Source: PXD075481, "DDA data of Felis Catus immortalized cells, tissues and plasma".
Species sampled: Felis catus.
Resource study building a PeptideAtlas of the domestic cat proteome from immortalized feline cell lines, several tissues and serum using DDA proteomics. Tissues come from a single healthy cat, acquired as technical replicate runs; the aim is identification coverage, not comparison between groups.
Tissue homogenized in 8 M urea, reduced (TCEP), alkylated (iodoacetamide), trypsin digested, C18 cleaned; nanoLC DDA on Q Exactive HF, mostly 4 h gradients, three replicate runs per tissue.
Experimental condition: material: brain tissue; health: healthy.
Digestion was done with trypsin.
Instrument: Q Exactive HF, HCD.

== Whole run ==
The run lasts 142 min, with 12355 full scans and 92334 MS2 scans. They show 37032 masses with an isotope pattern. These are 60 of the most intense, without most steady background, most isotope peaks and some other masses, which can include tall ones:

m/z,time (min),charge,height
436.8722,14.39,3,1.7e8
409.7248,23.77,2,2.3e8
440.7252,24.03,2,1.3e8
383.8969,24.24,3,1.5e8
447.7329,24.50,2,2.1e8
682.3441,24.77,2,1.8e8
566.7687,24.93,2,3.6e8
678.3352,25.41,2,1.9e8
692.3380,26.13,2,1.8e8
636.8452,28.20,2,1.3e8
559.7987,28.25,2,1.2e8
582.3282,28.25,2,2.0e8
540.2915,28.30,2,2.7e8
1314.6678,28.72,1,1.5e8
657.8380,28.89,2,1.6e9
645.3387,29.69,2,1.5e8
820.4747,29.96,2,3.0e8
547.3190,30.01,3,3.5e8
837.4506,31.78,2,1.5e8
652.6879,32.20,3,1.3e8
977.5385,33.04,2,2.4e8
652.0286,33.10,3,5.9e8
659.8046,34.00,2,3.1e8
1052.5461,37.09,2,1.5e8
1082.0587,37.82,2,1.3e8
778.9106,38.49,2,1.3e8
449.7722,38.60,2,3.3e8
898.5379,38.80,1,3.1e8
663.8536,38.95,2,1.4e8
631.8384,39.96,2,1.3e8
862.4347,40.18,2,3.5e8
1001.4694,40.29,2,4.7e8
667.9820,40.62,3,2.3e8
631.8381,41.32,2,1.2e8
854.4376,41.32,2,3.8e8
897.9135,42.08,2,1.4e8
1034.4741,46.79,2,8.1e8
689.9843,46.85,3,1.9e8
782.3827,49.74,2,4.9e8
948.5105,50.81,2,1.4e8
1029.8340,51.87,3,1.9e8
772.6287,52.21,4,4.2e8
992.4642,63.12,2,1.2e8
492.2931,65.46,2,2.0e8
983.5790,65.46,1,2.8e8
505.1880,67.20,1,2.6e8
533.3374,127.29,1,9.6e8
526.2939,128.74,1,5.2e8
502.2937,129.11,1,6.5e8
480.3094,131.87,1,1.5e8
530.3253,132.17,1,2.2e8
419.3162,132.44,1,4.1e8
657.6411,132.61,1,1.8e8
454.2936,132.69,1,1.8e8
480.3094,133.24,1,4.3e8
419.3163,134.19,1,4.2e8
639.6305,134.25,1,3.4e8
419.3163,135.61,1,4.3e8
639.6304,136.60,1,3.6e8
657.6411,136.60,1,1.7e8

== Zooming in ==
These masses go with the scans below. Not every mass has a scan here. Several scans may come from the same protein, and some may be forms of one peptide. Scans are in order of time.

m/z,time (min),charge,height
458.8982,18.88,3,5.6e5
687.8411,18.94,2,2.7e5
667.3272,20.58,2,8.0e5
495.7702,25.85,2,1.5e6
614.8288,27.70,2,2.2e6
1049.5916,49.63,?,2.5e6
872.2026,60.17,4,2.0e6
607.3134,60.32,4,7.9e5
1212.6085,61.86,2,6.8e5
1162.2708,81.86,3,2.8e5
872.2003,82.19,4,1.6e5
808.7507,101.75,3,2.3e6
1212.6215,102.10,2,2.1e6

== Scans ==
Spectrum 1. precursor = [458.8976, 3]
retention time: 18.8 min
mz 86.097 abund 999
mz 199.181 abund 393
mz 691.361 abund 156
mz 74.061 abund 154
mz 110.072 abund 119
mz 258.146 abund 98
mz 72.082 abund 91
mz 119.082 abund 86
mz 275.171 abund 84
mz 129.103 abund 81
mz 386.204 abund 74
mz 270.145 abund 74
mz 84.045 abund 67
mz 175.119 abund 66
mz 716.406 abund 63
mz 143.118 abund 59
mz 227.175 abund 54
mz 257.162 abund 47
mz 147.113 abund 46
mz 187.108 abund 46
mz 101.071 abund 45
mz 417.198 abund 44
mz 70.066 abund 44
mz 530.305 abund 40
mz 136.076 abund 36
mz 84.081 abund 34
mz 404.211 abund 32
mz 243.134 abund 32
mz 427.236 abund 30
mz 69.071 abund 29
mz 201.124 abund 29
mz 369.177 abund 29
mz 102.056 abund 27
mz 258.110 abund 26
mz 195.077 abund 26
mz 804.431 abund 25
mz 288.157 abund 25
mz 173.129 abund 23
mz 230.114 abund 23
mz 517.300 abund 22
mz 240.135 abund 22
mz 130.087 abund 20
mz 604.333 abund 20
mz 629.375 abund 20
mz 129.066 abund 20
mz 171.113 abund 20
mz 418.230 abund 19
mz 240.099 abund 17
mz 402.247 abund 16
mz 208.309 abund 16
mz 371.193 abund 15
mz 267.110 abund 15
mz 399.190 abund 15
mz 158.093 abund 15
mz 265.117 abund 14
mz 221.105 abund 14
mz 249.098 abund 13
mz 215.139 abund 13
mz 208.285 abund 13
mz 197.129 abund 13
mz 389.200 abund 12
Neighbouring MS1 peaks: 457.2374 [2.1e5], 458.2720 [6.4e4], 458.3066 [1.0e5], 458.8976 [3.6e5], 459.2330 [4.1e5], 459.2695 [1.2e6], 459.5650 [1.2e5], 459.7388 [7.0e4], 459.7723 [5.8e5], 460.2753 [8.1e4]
Possible peptides:
- TQYEHSVQINR (0.99)
Protein: CRAL-TRIO domain-containing protein (SEC14L3, A0ABI8A7K4)
Interpreted peaks: 72.082 (imm(V)) | 74.061 (a(1)+) | 84.045 (imm(E-H2O)) | 86.097 (imm(L/I)) | 101.071 (imm(Q)) | 102.056 (imm(E)) | 110.072 (imm(H)) | 136.076 (imm(Y)) | 158.093 (y(1)-NH3+) | 175.119 (y(1)+) | 187.108 (internal-SV) | 230.114 (b(2)+) | 249.098 (internal-EH-H2O) | 267.110 (internal-EH) | 402.247 (y(3)+) | 418.230 (y(7)-H2O++) | 427.236 (y(7)++) | 530.305 (y(4)+) | 629.375 (y(5)+) | 716.406 (y(6)+)
Probably mixed in: IISSIEQK/2 at m/z 459.27, with 147.113 (y(1)+) | 227.175 (b(2)+) | 275.171 (y(2)+) | 404.211 (y(3)+) | 517.300 (y(4)+) | 604.333 (y(5)+) | 691.361 (y(6)+)

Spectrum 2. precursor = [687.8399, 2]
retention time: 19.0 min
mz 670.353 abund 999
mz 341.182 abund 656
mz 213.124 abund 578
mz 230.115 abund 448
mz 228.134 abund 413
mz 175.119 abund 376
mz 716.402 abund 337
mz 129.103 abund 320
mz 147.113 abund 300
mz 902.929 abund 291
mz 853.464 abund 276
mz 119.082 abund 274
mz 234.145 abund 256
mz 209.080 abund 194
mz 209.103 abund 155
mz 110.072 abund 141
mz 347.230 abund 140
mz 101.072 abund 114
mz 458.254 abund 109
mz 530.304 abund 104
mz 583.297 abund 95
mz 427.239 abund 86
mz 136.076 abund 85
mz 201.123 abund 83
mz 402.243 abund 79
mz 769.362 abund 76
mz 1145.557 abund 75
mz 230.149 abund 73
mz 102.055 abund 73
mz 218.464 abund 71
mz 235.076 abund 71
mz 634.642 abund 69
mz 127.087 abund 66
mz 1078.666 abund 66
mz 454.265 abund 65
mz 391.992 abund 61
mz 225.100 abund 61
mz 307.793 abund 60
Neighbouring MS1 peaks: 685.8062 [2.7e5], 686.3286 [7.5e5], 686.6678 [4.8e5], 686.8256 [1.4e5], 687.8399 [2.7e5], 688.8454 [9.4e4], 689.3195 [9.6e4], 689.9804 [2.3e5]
Same neutral mass as scan 1, at another charge and at about the same time. The peaks in common include scan 1's b(2)+, y(1)+, y(3)+, y(4)+, y(6)+ and y(7)++.
Possible peptides:
- TQYEHSVQINR (0.99)
Protein: CRAL-TRIO domain-containing protein (SEC14L3, A0ABI8A7K4)
Interpreted peaks: 101.072 (imm(Q)) | 102.055 (imm(E)) | 110.072 (imm(H)) | 136.076 (imm(Y)) | 175.119 (y(1)+) | 230.115 (b(2)+) | 402.243 (y(3)+) | 427.239 (y(7)++) | 530.304 (y(4)+) | 716.402 (y(6)+) | 853.464 (y(7)+) | 1145.557 (y(9)+)

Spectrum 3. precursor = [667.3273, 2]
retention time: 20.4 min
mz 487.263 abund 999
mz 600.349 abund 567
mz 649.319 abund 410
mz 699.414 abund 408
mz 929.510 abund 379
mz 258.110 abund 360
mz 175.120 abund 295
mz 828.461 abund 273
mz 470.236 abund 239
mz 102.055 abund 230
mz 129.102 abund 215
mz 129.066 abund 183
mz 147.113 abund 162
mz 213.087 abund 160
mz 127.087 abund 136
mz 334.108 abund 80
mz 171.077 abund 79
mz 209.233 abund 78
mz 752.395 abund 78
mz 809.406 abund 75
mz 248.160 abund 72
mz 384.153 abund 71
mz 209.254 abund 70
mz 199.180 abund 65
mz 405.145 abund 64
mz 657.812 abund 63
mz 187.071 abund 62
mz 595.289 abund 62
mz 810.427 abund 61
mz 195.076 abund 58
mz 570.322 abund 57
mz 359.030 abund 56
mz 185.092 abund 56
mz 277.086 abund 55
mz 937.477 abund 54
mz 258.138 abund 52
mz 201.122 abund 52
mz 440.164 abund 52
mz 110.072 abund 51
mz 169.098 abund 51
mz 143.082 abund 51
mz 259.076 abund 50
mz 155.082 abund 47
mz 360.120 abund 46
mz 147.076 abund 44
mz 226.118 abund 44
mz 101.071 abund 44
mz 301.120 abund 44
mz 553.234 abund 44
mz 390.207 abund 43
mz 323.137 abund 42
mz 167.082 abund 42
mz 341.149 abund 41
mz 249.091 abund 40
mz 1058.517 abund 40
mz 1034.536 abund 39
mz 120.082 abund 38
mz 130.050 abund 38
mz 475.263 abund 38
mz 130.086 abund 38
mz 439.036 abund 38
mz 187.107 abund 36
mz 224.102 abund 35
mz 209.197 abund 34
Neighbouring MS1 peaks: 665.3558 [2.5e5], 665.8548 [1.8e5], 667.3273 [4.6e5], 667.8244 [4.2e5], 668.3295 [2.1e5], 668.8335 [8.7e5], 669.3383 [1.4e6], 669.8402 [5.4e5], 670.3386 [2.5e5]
Possible peptides:
- AGEM[+15.9949]TEVLPSQR (0.99)
Protein: CRAL-TRIO domain-containing protein (SEC14L3, A0ABI8A7K4)
Interpreted peaks: 101.071 (a(2)+) | 102.055 (imm(E)) | 129.066 (b(2)+) | 167.082 (internal-PS-H2O) | 175.120 (y(1)+) | 185.092 (internal-PS) | 187.071 (internal-GE) | 249.091 (internal-M[+15.9949]T) | 258.110 (b(3)+) | 259.076 (internal-EM[+15.9949]-H2O) | 277.086 (internal-EM[+15.9949]) | 334.108 (internal-GEM[+15.9949]) | 341.149 (b(4)-CH4SO+) | 390.207 (y(3)+) | 405.145 (b(4)+) | 470.236 (y(4)-NH3+) | 487.263 (y(4)+) | 600.349 (y(5)+) | 699.414 (y(6)+) | 828.461 (y(7)+) | 929.510 (y(8)+)

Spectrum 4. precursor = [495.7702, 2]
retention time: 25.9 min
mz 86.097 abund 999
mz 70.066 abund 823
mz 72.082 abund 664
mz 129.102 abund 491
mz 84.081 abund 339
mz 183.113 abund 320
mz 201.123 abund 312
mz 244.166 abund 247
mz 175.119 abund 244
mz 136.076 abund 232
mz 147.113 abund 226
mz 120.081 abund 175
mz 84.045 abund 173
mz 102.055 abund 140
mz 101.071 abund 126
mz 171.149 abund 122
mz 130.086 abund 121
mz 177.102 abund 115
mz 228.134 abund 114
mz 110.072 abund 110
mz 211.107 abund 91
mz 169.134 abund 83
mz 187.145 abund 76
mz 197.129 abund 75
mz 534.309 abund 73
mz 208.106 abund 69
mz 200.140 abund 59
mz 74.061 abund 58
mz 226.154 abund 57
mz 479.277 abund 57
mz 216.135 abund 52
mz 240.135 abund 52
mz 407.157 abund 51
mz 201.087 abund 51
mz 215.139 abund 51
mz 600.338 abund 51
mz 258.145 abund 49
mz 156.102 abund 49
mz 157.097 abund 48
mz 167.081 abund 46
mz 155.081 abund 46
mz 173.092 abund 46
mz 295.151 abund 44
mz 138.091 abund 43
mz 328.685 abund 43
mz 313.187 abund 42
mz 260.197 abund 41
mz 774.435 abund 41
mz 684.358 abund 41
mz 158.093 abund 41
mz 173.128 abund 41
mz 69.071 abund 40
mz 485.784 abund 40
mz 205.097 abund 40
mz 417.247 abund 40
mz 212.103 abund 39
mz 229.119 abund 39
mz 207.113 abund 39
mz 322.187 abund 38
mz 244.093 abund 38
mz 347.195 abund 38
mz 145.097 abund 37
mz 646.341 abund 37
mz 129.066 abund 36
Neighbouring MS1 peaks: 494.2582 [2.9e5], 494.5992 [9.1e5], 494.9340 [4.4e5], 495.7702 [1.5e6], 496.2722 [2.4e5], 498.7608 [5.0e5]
Possible peptides:
- INYGGEIPK (0.65)
- other (0.35)
Protein: CRAL-TRIO domain-containing protein (SEC14L3, A0ABI8A7K4), if the peptide is right
Interpreted peaks: 70.066 (imm(P)) | 84.045 (imm(E-H2O)) | 84.081 (imm(K-NH3)) | 86.097 (imm(L/I)) | 102.055 (imm(E)) | 129.102 (y(1)-H2O+) | 130.086 (y(1)-NH3+) | 136.076 (imm(Y)) | 147.113 (y(1)+) | 200.140 (a(2)+) | 211.107 (b(2)-NH3+) | 226.154 (y(2)-H2O+) | 228.134 (b(2)+) | 244.093 (internal-GGE) | 244.166 (y(2)+) | 407.157 (internal-YGGE) | 600.338 (y(6)+)

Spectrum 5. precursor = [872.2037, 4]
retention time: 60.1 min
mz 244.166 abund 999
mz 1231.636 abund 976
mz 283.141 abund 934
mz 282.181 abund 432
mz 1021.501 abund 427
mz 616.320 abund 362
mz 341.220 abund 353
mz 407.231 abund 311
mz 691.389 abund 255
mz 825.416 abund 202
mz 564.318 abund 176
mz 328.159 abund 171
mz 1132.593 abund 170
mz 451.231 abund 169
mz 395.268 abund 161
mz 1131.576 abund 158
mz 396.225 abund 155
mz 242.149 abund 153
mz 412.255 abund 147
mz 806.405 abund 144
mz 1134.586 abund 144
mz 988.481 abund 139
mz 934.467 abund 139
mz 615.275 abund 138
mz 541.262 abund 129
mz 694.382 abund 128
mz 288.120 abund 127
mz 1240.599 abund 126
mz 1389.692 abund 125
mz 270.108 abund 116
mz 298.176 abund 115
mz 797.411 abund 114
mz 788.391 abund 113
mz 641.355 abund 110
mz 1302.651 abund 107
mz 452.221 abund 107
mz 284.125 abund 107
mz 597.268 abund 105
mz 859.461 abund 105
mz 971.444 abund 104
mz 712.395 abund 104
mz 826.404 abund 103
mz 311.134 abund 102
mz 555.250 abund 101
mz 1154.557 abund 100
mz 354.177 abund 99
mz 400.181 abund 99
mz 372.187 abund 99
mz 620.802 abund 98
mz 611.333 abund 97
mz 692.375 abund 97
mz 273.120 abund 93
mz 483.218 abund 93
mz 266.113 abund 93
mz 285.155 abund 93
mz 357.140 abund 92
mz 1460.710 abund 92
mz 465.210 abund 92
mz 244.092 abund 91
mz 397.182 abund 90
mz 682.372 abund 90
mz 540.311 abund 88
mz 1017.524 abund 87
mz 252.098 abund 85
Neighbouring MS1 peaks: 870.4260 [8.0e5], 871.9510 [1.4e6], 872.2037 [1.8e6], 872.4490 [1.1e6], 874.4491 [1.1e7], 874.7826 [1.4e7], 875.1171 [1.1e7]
Possible peptides:
- VIQAQTAFSANPANPAILSEASAPISQDGNLYPK with an M+2 precursor (0.80)
- VIQAQTAFSANPAN[+0.9840]PAILSEASAPISQDGNLYPK with an M+1 precursor (0.15)
Deamidation and a 13C precursor both add about 1 Da.
Protein: PDZ domain-containing protein (SDCBP, A0ABI7WBG1)
Interpreted peaks (first sequence): 242.149 (internal-IQ) | 244.092 (internal-QD) | 244.166 (y(2)+) | 270.108 (internal-SEA-H2O) | 273.120 (internal-SAN) | 282.181 (internal-PAI) | 283.141 (internal-ANP) | 285.155 (internal-GNL) | 288.120 (internal-SEA) | 298.176 (internal-PIS) | 328.159 (internal-QAQ) | 341.220 (b(3)+) | 354.177 (internal-ANPA) | 372.187 (internal-AQTA) | 395.268 (internal-PAIL) | 396.225 (internal-NPAI) | 397.182 (internal-NPAN) | 400.181 (internal-DGNL) | 407.231 (y(3)+) | 412.255 (b(4)+) | 451.231 (internal-PANPA) | 540.311 (b(5)+) | 541.262 (internal-PISQD) | 564.318 (internal-PANPAI) | 616.320 (y(11)++) | 641.355 (b(6)+) | 691.389 (y(6)+) | 694.382 (b(7)-H2O+) | 712.395 (b(7)+) | 788.391 (y(7)-H2O+) | 806.405 (y(7)+) | 859.461 (b(8)+) | 934.467 (y(8)+) | 1017.524 (b(10)+) | 1021.501 (y(9)+) | 1131.576 (b(11)+) | 1134.586 (y(10)+) | 1231.636 (y(11)+) | 1302.651 (y(12)+) | 1389.692 (y(13)+) | 1460.710 (y(14)+)

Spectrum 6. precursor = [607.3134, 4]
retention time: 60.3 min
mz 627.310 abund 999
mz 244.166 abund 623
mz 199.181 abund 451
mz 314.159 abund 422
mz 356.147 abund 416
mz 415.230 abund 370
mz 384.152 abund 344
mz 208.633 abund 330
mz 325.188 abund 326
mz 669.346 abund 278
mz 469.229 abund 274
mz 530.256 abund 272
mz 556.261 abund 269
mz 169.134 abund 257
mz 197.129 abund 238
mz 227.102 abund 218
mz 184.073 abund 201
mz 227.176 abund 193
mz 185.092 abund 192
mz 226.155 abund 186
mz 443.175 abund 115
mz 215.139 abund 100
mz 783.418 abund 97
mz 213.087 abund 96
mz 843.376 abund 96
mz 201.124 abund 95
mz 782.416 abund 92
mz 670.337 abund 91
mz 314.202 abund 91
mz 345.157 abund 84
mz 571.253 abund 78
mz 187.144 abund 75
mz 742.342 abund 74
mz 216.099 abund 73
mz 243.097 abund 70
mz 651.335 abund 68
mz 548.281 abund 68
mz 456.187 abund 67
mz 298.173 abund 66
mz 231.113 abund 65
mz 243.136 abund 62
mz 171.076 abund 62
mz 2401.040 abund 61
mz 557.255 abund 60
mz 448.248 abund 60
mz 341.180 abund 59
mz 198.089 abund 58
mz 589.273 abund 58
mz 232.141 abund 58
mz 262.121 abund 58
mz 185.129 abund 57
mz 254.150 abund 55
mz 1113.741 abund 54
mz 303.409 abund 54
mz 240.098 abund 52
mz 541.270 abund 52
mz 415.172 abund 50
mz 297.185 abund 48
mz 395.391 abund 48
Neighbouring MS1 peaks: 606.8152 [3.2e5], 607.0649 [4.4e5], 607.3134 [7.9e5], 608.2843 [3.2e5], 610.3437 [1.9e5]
Possible peptides:
- LISPEELPVQFGGTLTDPDGNPK with an M+2 precursor (0.80)
- LISPEELPVQ[+0.9840]FGGTLTDPDGNPK with an M+1 precursor (0.10)
Deamidation and a 13C precursor both add about 1 Da.
Protein: CRAL-TRIO domain-containing protein (SEC14L3, A0ABI8A7K4)
Interpreted peaks (first sequence): 169.134 (internal-PV-CO) | 185.092 (internal-SP) | 187.144 (internal-TL-CO) | 197.129 (internal-PV) | 198.089 (internal-GGT-H2O) | 199.181 (a(2)+) | 201.124 (internal-IS) | 213.087 (internal-DP) | 215.139 (internal-TL) | 216.099 (internal-GGT) | 226.155 (y(2)-H2O+) | 227.102 (internal-PE) | 227.176 (b(2)+) | 243.136 (internal-EL) | 244.166 (y(2)+) | 262.121 (internal-FGG) | 314.159 (y(6)++) | 325.188 (internal-PVQ) | 341.180 (y(3)-NH3+) | 356.147 (internal-PEE) | 384.152 (internal-PDGN) | 415.230 (y(4)+) | 443.175 (internal-SPEE) | 469.229 (internal-PEEL) | 530.256 (y(5)+) | 627.310 (y(6)+) | 651.335 (b(6)-H2O+) | 669.346 (b(6)+) | 742.342 (y(7)+) | 843.376 (y(8)+)

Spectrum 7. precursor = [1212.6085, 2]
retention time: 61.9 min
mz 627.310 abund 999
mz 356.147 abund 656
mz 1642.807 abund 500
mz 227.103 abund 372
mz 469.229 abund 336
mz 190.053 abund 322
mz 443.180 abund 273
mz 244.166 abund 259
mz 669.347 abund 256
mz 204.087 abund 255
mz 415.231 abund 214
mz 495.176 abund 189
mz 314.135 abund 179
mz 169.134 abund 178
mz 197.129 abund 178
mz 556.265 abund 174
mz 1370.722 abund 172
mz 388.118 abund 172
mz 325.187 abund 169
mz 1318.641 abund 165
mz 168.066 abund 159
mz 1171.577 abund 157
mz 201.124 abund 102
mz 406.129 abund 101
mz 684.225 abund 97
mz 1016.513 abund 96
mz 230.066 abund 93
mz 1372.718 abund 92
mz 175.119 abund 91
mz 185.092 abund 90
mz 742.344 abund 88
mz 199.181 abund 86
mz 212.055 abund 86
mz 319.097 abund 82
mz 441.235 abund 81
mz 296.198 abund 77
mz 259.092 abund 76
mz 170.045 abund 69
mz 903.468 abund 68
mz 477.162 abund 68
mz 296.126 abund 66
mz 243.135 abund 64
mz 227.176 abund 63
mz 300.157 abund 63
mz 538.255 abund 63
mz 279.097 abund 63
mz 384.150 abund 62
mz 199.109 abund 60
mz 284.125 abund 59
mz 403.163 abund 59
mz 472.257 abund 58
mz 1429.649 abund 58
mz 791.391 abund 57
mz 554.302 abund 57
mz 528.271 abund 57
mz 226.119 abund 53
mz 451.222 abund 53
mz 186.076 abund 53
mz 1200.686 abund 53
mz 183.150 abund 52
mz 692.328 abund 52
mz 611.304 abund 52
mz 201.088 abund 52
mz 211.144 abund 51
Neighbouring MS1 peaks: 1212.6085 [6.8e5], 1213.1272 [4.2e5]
Possible peptides:
- LISPEELPVQFGGTLTDPDGNPK (0.90)
Protein: CRAL-TRIO domain-containing protein (SEC14L3, A0ABI8A7K4)
Interpreted peaks: 199.181 (a(2)+) | 227.176 (b(2)+) | 244.166 (y(2)+) | 296.126 (internal-SPE-H2O) | 296.198 (b(3)-H2O+) | 314.135 (internal-SPE) | 325.187 (internal-PVQ) | 356.147 (internal-PEE) | 384.150 (internal-PDGN) | 415.231 (y(4)+) | 443.180 (internal-SPEE) | 469.229 (internal-PEEL) | 472.257 (internal-PVQF) | 627.310 (y(6)+) | 669.347 (b(6)+) | 742.344 (y(7)+) | 1318.641 (y(13)+) | 1429.649 (y(14)-NH3+) | 1642.807 (y(16)+)

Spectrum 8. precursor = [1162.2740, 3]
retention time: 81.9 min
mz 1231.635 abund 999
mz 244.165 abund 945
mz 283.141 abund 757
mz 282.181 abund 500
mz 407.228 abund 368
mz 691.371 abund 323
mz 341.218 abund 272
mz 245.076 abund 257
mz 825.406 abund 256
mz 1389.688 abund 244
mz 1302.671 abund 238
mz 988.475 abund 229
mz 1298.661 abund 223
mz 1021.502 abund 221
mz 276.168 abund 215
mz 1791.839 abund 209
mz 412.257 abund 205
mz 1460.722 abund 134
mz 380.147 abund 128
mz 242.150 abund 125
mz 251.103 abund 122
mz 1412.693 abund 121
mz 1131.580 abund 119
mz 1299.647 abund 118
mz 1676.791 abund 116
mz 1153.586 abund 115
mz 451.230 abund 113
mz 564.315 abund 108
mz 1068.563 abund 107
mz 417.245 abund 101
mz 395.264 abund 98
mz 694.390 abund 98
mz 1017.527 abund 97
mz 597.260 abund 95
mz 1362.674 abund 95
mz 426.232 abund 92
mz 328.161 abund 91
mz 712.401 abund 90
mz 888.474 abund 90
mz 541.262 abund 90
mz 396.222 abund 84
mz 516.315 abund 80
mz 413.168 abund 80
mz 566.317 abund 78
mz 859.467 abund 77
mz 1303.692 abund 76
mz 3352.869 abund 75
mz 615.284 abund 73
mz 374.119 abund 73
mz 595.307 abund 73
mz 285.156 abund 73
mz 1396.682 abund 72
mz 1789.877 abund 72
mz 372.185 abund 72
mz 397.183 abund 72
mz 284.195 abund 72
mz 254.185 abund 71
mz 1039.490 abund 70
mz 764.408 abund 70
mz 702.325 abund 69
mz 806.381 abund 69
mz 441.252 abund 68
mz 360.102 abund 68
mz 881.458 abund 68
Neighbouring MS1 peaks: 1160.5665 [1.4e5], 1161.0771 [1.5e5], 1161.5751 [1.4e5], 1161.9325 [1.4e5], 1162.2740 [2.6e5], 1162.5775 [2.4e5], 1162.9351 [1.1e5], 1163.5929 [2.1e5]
Possible peptides:
- VIQAQTAFSANPANPAILSEASAPISQDGNLYPK with an M+1 precursor (0.90)
- VIQAQTAFSANPAN[+0.9840]PAILSEASAPISQDGNLYPK (0.05)
Deamidation and a 13C precursor both add about 1 Da.
Protein: PDZ domain-containing protein (SDCBP, A0ABI7WBG1)
Interpreted peaks (first sequence): 242.150 (internal-IQ) | 244.165 (y(2)+) | 282.181 (internal-PAI) | 283.141 (internal-ANP) | 285.156 (internal-GNL) | 328.161 (internal-QAQ) | 341.218 (b(3)+) | 372.185 (internal-AQTA) | 395.264 (internal-PAIL) | 396.222 (internal-NPAI) | 397.183 (internal-NPAN) | 407.228 (y(3)+) | 412.257 (b(4)+) | 426.232 (internal-PISQ) | 451.230 (internal-PANPA) | 541.262 (internal-PISQD) | 564.315 (internal-PANPAI) | 691.371 (y(6)+) | 694.390 (b(7)-H2O+) | 712.401 (b(7)+) | 859.467 (b(8)+) | 1017.527 (b(10)+) | 1021.502 (y(9)+) | 1131.580 (b(11)+) | 1231.635 (y(11)+) | 1299.647 (b(13)+) | 1302.671 (y(12)+) | 1389.688 (y(13)+) | 1396.682 (b(14)-NH3+) | 1460.722 (y(14)+) | 1676.791 (y(16)+) | 1789.877 (y(17)+)

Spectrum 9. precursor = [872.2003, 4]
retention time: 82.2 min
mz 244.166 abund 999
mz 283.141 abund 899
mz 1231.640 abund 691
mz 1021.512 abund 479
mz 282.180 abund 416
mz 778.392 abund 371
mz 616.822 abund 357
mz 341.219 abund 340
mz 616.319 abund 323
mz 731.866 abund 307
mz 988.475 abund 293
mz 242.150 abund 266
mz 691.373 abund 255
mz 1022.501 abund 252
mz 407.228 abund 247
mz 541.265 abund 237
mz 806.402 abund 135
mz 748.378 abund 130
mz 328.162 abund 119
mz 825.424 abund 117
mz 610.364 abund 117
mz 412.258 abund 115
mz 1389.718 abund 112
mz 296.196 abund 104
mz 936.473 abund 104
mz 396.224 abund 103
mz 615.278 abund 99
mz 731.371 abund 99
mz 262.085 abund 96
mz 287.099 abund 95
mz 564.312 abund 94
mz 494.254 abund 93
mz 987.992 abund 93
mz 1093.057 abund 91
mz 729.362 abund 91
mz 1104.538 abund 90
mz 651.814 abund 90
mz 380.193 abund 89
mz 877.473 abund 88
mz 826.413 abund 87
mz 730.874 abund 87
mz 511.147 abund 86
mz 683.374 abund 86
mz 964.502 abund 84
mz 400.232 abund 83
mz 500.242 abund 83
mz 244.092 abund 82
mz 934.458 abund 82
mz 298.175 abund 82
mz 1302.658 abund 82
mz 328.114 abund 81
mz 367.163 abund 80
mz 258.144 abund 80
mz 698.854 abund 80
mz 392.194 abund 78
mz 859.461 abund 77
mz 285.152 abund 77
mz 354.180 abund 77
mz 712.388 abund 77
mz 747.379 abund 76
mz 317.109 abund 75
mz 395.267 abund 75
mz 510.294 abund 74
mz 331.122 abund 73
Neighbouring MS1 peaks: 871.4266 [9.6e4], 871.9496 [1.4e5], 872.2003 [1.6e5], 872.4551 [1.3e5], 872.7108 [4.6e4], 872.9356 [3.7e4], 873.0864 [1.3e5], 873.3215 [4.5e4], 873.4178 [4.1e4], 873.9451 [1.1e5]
Possible peptides:
- VIQAQTAFSANPANPAILSEASAPISQDGNLYPK with an M+2 precursor (0.55)
- VIQAQTAFSAN[+0.9840]PANPAILSEASAPISQDGNLYPK with an M+1 precursor (0.25)
- VIQAQTAFSANPAN[+0.9840]PAILSEASAPISQDGNLYPK with an M+1 precursor (0.05)
Deamidation and a 13C precursor both add about 1 Da.
Protein: PDZ domain-containing protein (SDCBP, A0ABI7WBG1)
Interpreted peaks (first sequence): 244.166 (y(2)+) | 282.180 (internal-PAI) | 283.141 (internal-ANP) | 287.099 (internal-DGN) | 298.175 (internal-PIS) | 328.162 (internal-QAQ) | 331.122 (internal-SQD) | 341.219 (b(3)+) | 354.180 (internal-ANPA) | 380.193 (internal-PANP) | 395.267 (internal-PAIL) | 396.224 (internal-NPAI) | 407.228 (y(3)+) | 412.258 (b(4)+) | 564.312 (internal-PANPAI) | 616.319 (y(11)++) | 616.822 (y(11)++ isotope) | 691.373 (y(6)+) | 712.388 (b(7)+) | 730.874 (y(14)++) | 731.371 (y(14)++ isotope) | 731.866 (y(14)++ 2nd isotope) | 806.402 (y(7)+) | 859.461 (b(8)+) | 934.458 (y(8)+) | 1021.512 (y(9)+) | 1093.057 (y(21)++) | 1231.640 (y(11)+) | 1302.658 (y(12)+) | 1389.718 (y(13)+)

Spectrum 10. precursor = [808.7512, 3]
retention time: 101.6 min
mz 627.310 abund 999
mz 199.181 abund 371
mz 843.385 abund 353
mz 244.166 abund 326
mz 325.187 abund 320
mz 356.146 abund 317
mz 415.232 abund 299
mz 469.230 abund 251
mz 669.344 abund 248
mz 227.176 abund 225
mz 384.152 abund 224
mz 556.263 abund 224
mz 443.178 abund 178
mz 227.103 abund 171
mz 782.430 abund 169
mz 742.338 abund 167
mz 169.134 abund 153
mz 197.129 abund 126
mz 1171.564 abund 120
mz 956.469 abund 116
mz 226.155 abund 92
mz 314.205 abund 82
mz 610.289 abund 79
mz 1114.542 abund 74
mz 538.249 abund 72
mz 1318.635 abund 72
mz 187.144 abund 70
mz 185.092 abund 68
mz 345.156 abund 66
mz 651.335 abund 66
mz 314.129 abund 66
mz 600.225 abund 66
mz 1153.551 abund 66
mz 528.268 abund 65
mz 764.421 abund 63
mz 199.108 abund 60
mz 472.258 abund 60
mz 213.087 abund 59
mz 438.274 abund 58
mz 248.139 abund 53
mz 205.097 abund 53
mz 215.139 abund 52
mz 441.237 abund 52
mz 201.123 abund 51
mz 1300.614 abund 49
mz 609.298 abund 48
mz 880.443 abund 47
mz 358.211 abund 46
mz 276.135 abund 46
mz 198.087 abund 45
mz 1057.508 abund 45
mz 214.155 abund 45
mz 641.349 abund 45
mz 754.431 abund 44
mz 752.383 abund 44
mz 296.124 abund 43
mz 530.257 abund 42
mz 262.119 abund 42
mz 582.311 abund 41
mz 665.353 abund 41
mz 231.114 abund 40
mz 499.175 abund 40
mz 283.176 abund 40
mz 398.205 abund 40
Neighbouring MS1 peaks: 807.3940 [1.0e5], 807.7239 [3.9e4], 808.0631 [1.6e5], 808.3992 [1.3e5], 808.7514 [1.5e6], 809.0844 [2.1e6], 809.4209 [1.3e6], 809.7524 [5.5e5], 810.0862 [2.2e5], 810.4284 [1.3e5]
Same neutral mass as scan 7, at another charge, but 40 min later. Shared peaks include scan 7's b(2)+, b(6)+, y(2)+, y(4)+, y(6)+, y(7)+ and y(13)+.
Possible peptides:
- LISPEELPVQFGGTLTDPDGNPK (0.99)
Protein: CRAL-TRIO domain-containing protein (SEC14L3, A0ABI8A7K4)
Interpreted peaks: 169.134 (internal-PV-CO) | 185.092 (internal-SP) | 187.144 (internal-TL-CO) | 197.129 (internal-PV) | 199.108 (internal-PE-CO) | 199.181 (a(2)+) | 201.123 (internal-IS) | 205.097 (internal-FG) | 213.087 (internal-DP) | 215.139 (internal-TL) | 226.155 (y(2)-H2O+) | 227.103 (internal-PE) | 227.176 (b(2)+) | 244.166 (y(2)+) | 248.139 (internal-QF-CO) | 262.119 (internal-FGG) | 276.135 (internal-QF) | 314.205 (b(3)+) | 325.187 (internal-PVQ) | 356.146 (internal-PEE) | 358.211 (y(3)+) | 384.152 (internal-PDGN) | 398.205 (y(4)-NH3+) | 415.232 (y(4)+) | 438.274 (internal-LPVQ) | 443.178 (internal-SPEE) | 469.230 (internal-PEEL) | 472.258 (internal-PVQF) | 530.257 (y(5)+) | 609.298 (y(6)-H2O+) | 610.289 (y(6)-NH3+) | 627.310 (y(6)+) | 641.349 (a(6)+) | 651.335 (b(6)-H2O+) | 665.353 (internal-PEELPV) | 669.344 (b(6)+) | 742.338 (y(7)+) | 754.431 (a(7)+) | 764.421 (b(7)-H2O+) | 782.430 (b(7)+) | 843.385 (y(8)+) | 956.469 (y(9)+) | 1057.508 (y(10)+) | 1114.542 (y(11)+) | 1153.551 (y(12)-H2O+) | 1171.564 (y(12)+) | 1300.614 (y(13)-H2O+) | 1318.635 (y(13)+)

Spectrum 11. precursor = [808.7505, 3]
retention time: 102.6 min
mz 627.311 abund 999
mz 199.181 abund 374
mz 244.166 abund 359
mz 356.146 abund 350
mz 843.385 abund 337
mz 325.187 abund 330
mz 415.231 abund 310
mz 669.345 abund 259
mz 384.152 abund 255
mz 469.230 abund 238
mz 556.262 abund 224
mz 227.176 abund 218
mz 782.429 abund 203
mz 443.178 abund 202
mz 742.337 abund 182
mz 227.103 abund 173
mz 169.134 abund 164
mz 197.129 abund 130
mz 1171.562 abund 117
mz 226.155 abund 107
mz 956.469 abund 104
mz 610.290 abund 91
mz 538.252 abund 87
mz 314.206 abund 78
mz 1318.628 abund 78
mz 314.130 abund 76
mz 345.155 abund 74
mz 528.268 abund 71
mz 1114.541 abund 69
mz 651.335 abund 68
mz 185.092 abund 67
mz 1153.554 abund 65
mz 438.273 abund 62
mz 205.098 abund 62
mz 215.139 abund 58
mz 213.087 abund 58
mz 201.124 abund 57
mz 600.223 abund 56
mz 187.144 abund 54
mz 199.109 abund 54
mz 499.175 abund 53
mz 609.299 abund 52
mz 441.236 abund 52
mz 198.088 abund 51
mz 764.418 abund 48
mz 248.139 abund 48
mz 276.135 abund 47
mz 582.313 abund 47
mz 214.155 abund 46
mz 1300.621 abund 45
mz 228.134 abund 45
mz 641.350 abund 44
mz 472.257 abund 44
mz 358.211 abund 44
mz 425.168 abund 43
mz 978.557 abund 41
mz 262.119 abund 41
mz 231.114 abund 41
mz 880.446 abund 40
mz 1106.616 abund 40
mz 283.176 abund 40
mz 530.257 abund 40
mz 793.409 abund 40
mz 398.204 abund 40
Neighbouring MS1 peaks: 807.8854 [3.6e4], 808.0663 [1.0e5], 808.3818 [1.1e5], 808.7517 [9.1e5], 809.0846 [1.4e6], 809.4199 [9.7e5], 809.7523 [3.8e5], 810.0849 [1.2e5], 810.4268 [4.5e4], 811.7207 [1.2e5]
Same precursor as scan 10. Recurring here: that scan's y(5)+, y(6)+, y(7)+, y(8)+, y(9)+, y(11)+, y(12)+ and y(13)+.
Possible peptides:
- LISPEELPVQFGGTLTDPDGNPK (0.99)
Protein: CRAL-TRIO domain-containing protein (SEC14L3, A0ABI8A7K4)
Interpreted peaks: 169.134 (internal-PV-CO) | 185.092 (internal-SP) | 187.144 (internal-TL-CO) | 197.129 (internal-PV) | 199.109 (internal-PE-CO) | 199.181 (a(2)+) | 201.124 (internal-IS) | 205.098 (internal-FG) | 213.087 (internal-DP) | 215.139 (internal-TL) | 226.155 (y(2)-H2O+) | 227.103 (internal-PE) | 227.176 (b(2)+) | 228.134 (internal-VQ) | 244.166 (y(2)+) | 248.139 (internal-QF-CO) | 262.119 (internal-FGG) | 276.135 (internal-QF) | 314.206 (b(3)+) | 325.187 (internal-PVQ) | 356.146 (internal-PEE) | 358.211 (y(3)+) | 384.152 (internal-PDGN) | 398.204 (y(4)-NH3+) | 415.231 (y(4)+) | 438.273 (internal-LPVQ) | 443.178 (internal-SPEE) | 469.230 (internal-PEEL) | 472.257 (internal-PVQF) | 530.257 (y(5)+) | 609.299 (y(6)-H2O+) | 610.290 (y(6)-NH3+) | 627.311 (y(6)+) | 641.350 (a(6)+) | 651.335 (b(6)-H2O+) | 669.345 (b(6)+) | 742.337 (y(7)+) | 764.418 (b(7)-H2O+) | 782.429 (b(7)+) | 843.385 (y(8)+) | 956.469 (y(9)+) | 978.557 (b(9)+) | 1106.616 (b(10)+) | 1114.541 (y(11)+) | 1153.554 (y(12)-H2O+) | 1171.562 (y(12)+) | 1300.621 (y(13)-H2O+) | 1318.628 (y(13)+)

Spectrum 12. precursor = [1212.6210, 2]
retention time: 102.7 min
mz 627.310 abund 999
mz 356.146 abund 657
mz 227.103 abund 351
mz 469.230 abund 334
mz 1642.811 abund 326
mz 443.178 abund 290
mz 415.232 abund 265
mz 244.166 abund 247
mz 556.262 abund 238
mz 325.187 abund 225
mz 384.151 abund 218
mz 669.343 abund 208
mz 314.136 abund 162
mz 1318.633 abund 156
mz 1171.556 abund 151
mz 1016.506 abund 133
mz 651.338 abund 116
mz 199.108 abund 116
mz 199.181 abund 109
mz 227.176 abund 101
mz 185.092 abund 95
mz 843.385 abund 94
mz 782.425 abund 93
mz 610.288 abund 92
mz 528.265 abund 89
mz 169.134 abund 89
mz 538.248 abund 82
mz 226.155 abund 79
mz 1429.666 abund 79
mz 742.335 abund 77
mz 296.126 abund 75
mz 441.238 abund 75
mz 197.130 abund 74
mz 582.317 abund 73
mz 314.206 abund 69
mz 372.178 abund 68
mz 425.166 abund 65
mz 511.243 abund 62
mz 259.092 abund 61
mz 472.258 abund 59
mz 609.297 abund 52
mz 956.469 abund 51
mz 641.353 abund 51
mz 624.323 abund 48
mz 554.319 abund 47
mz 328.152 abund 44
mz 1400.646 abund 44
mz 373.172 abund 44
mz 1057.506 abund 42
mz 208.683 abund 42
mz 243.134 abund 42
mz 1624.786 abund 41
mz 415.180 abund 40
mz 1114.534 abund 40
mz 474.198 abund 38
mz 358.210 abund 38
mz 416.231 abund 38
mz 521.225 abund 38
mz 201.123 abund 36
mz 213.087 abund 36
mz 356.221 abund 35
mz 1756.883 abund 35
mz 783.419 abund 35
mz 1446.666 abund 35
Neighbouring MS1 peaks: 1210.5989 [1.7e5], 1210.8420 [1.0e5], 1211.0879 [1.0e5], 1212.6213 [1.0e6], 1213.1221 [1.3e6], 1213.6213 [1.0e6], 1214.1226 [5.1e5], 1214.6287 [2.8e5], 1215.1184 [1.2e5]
Same neutral mass as scan 11, at another charge and at about the same time. Recurring here: that scan's y(4)+, y(6)+, y(7)+, y(8)+, y(9)+, y(11)+, y(12)+ and y(13)+.
Possible peptides:
- LISPEELPVQFGGTLTDPDGNPK (0.99)
Protein: CRAL-TRIO domain-containing protein (SEC14L3, A0ABI8A7K4)
Interpreted peaks: 169.134 (internal-PV-CO) | 185.092 (internal-SP) | 197.130 (internal-PV) | 199.108 (internal-PE-CO) | 199.181 (a(2)+) | 201.123 (internal-IS) | 213.087 (internal-DP) | 226.155 (y(2)-H2O+) | 227.103 (internal-PE) | 227.176 (b(2)+) | 243.134 (internal-EL) | 244.166 (y(2)+) | 259.092 (internal-EE) | 296.126 (internal-SPE-H2O) | 314.136 (internal-SPE) | 314.206 (b(3)+) | 325.187 (internal-PVQ) | 356.146 (internal-PEE) | 358.210 (y(3)+) | 372.178 (internal-EEL) | 384.151 (internal-PDGN) | 415.232 (y(4)+) | 443.178 (internal-SPEE) | 469.230 (internal-PEEL) | 472.258 (internal-PVQF) | 609.297 (y(6)-H2O+) | 610.288 (y(6)-NH3+) | 627.310 (y(6)+) | 641.353 (a(6)+) | 651.338 (b(6)-H2O+) | 669.343 (b(6)+) | 742.335 (y(7)+) | 782.425 (b(7)+) | 843.385 (y(8)+) | 956.469 (y(9)+) | 1057.506 (y(10)+) | 1114.534 (y(11)+) | 1171.556 (y(12)+) | 1318.633 (y(13)+) | 1429.666 (y(14)-NH3+) | 1446.666 (y(14)+) | 1624.786 (y(16)-H2O+) | 1642.811 (y(16)+)

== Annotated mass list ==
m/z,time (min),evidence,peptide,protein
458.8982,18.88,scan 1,TQYEHSVQINR,SEC14L3
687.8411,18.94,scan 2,TQYEHSVQINR,SEC14L3
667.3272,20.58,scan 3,AGEM[+15.9949]TEVLPSQR,SEC14L3
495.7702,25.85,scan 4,INYGGEIPK (uncertain),"SEC14L3, if the peptide is right"
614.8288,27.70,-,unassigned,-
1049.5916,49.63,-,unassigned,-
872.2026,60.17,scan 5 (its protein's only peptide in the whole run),VIQAQTAFSANPANPAILSEASAPISQDGNLYPK with an M+2 precursor (uncertain),SDCBP (rests on one peptide)
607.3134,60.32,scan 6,LISPEELPVQFGGTLTDPDGNPK with an M+2 precursor (uncertain),SEC14L3
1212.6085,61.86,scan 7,LISPEELPVQFGGTLTDPDGNPK,SEC14L3
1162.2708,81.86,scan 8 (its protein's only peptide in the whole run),VIQAQTAFSANPANPAILSEASAPISQDGNLYPK with an M+1 precursor,SDCBP (rests on one peptide)
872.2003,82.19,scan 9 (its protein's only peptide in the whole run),VIQAQTAFSANPANPAILSEASAPISQDGNLYPK with an M+2 precursor (uncertain),SDCBP (rests on one peptide)
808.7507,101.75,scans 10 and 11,LISPEELPVQFGGTLTDPDGNPK,SEC14L3
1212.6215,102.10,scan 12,LISPEELPVQFGGTLTDPDGNPK,SEC14L3

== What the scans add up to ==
- Scans 1, 2, 3, 6, 7, 10, 11 and 12: 3 peptides of CRAL-TRIO domain-containing protein (SEC14L3, A0ABI8A7K4). These scans cover residues 231-253, 276-286 and 330-341 of its 423 residues. Scan 4 may belong here too.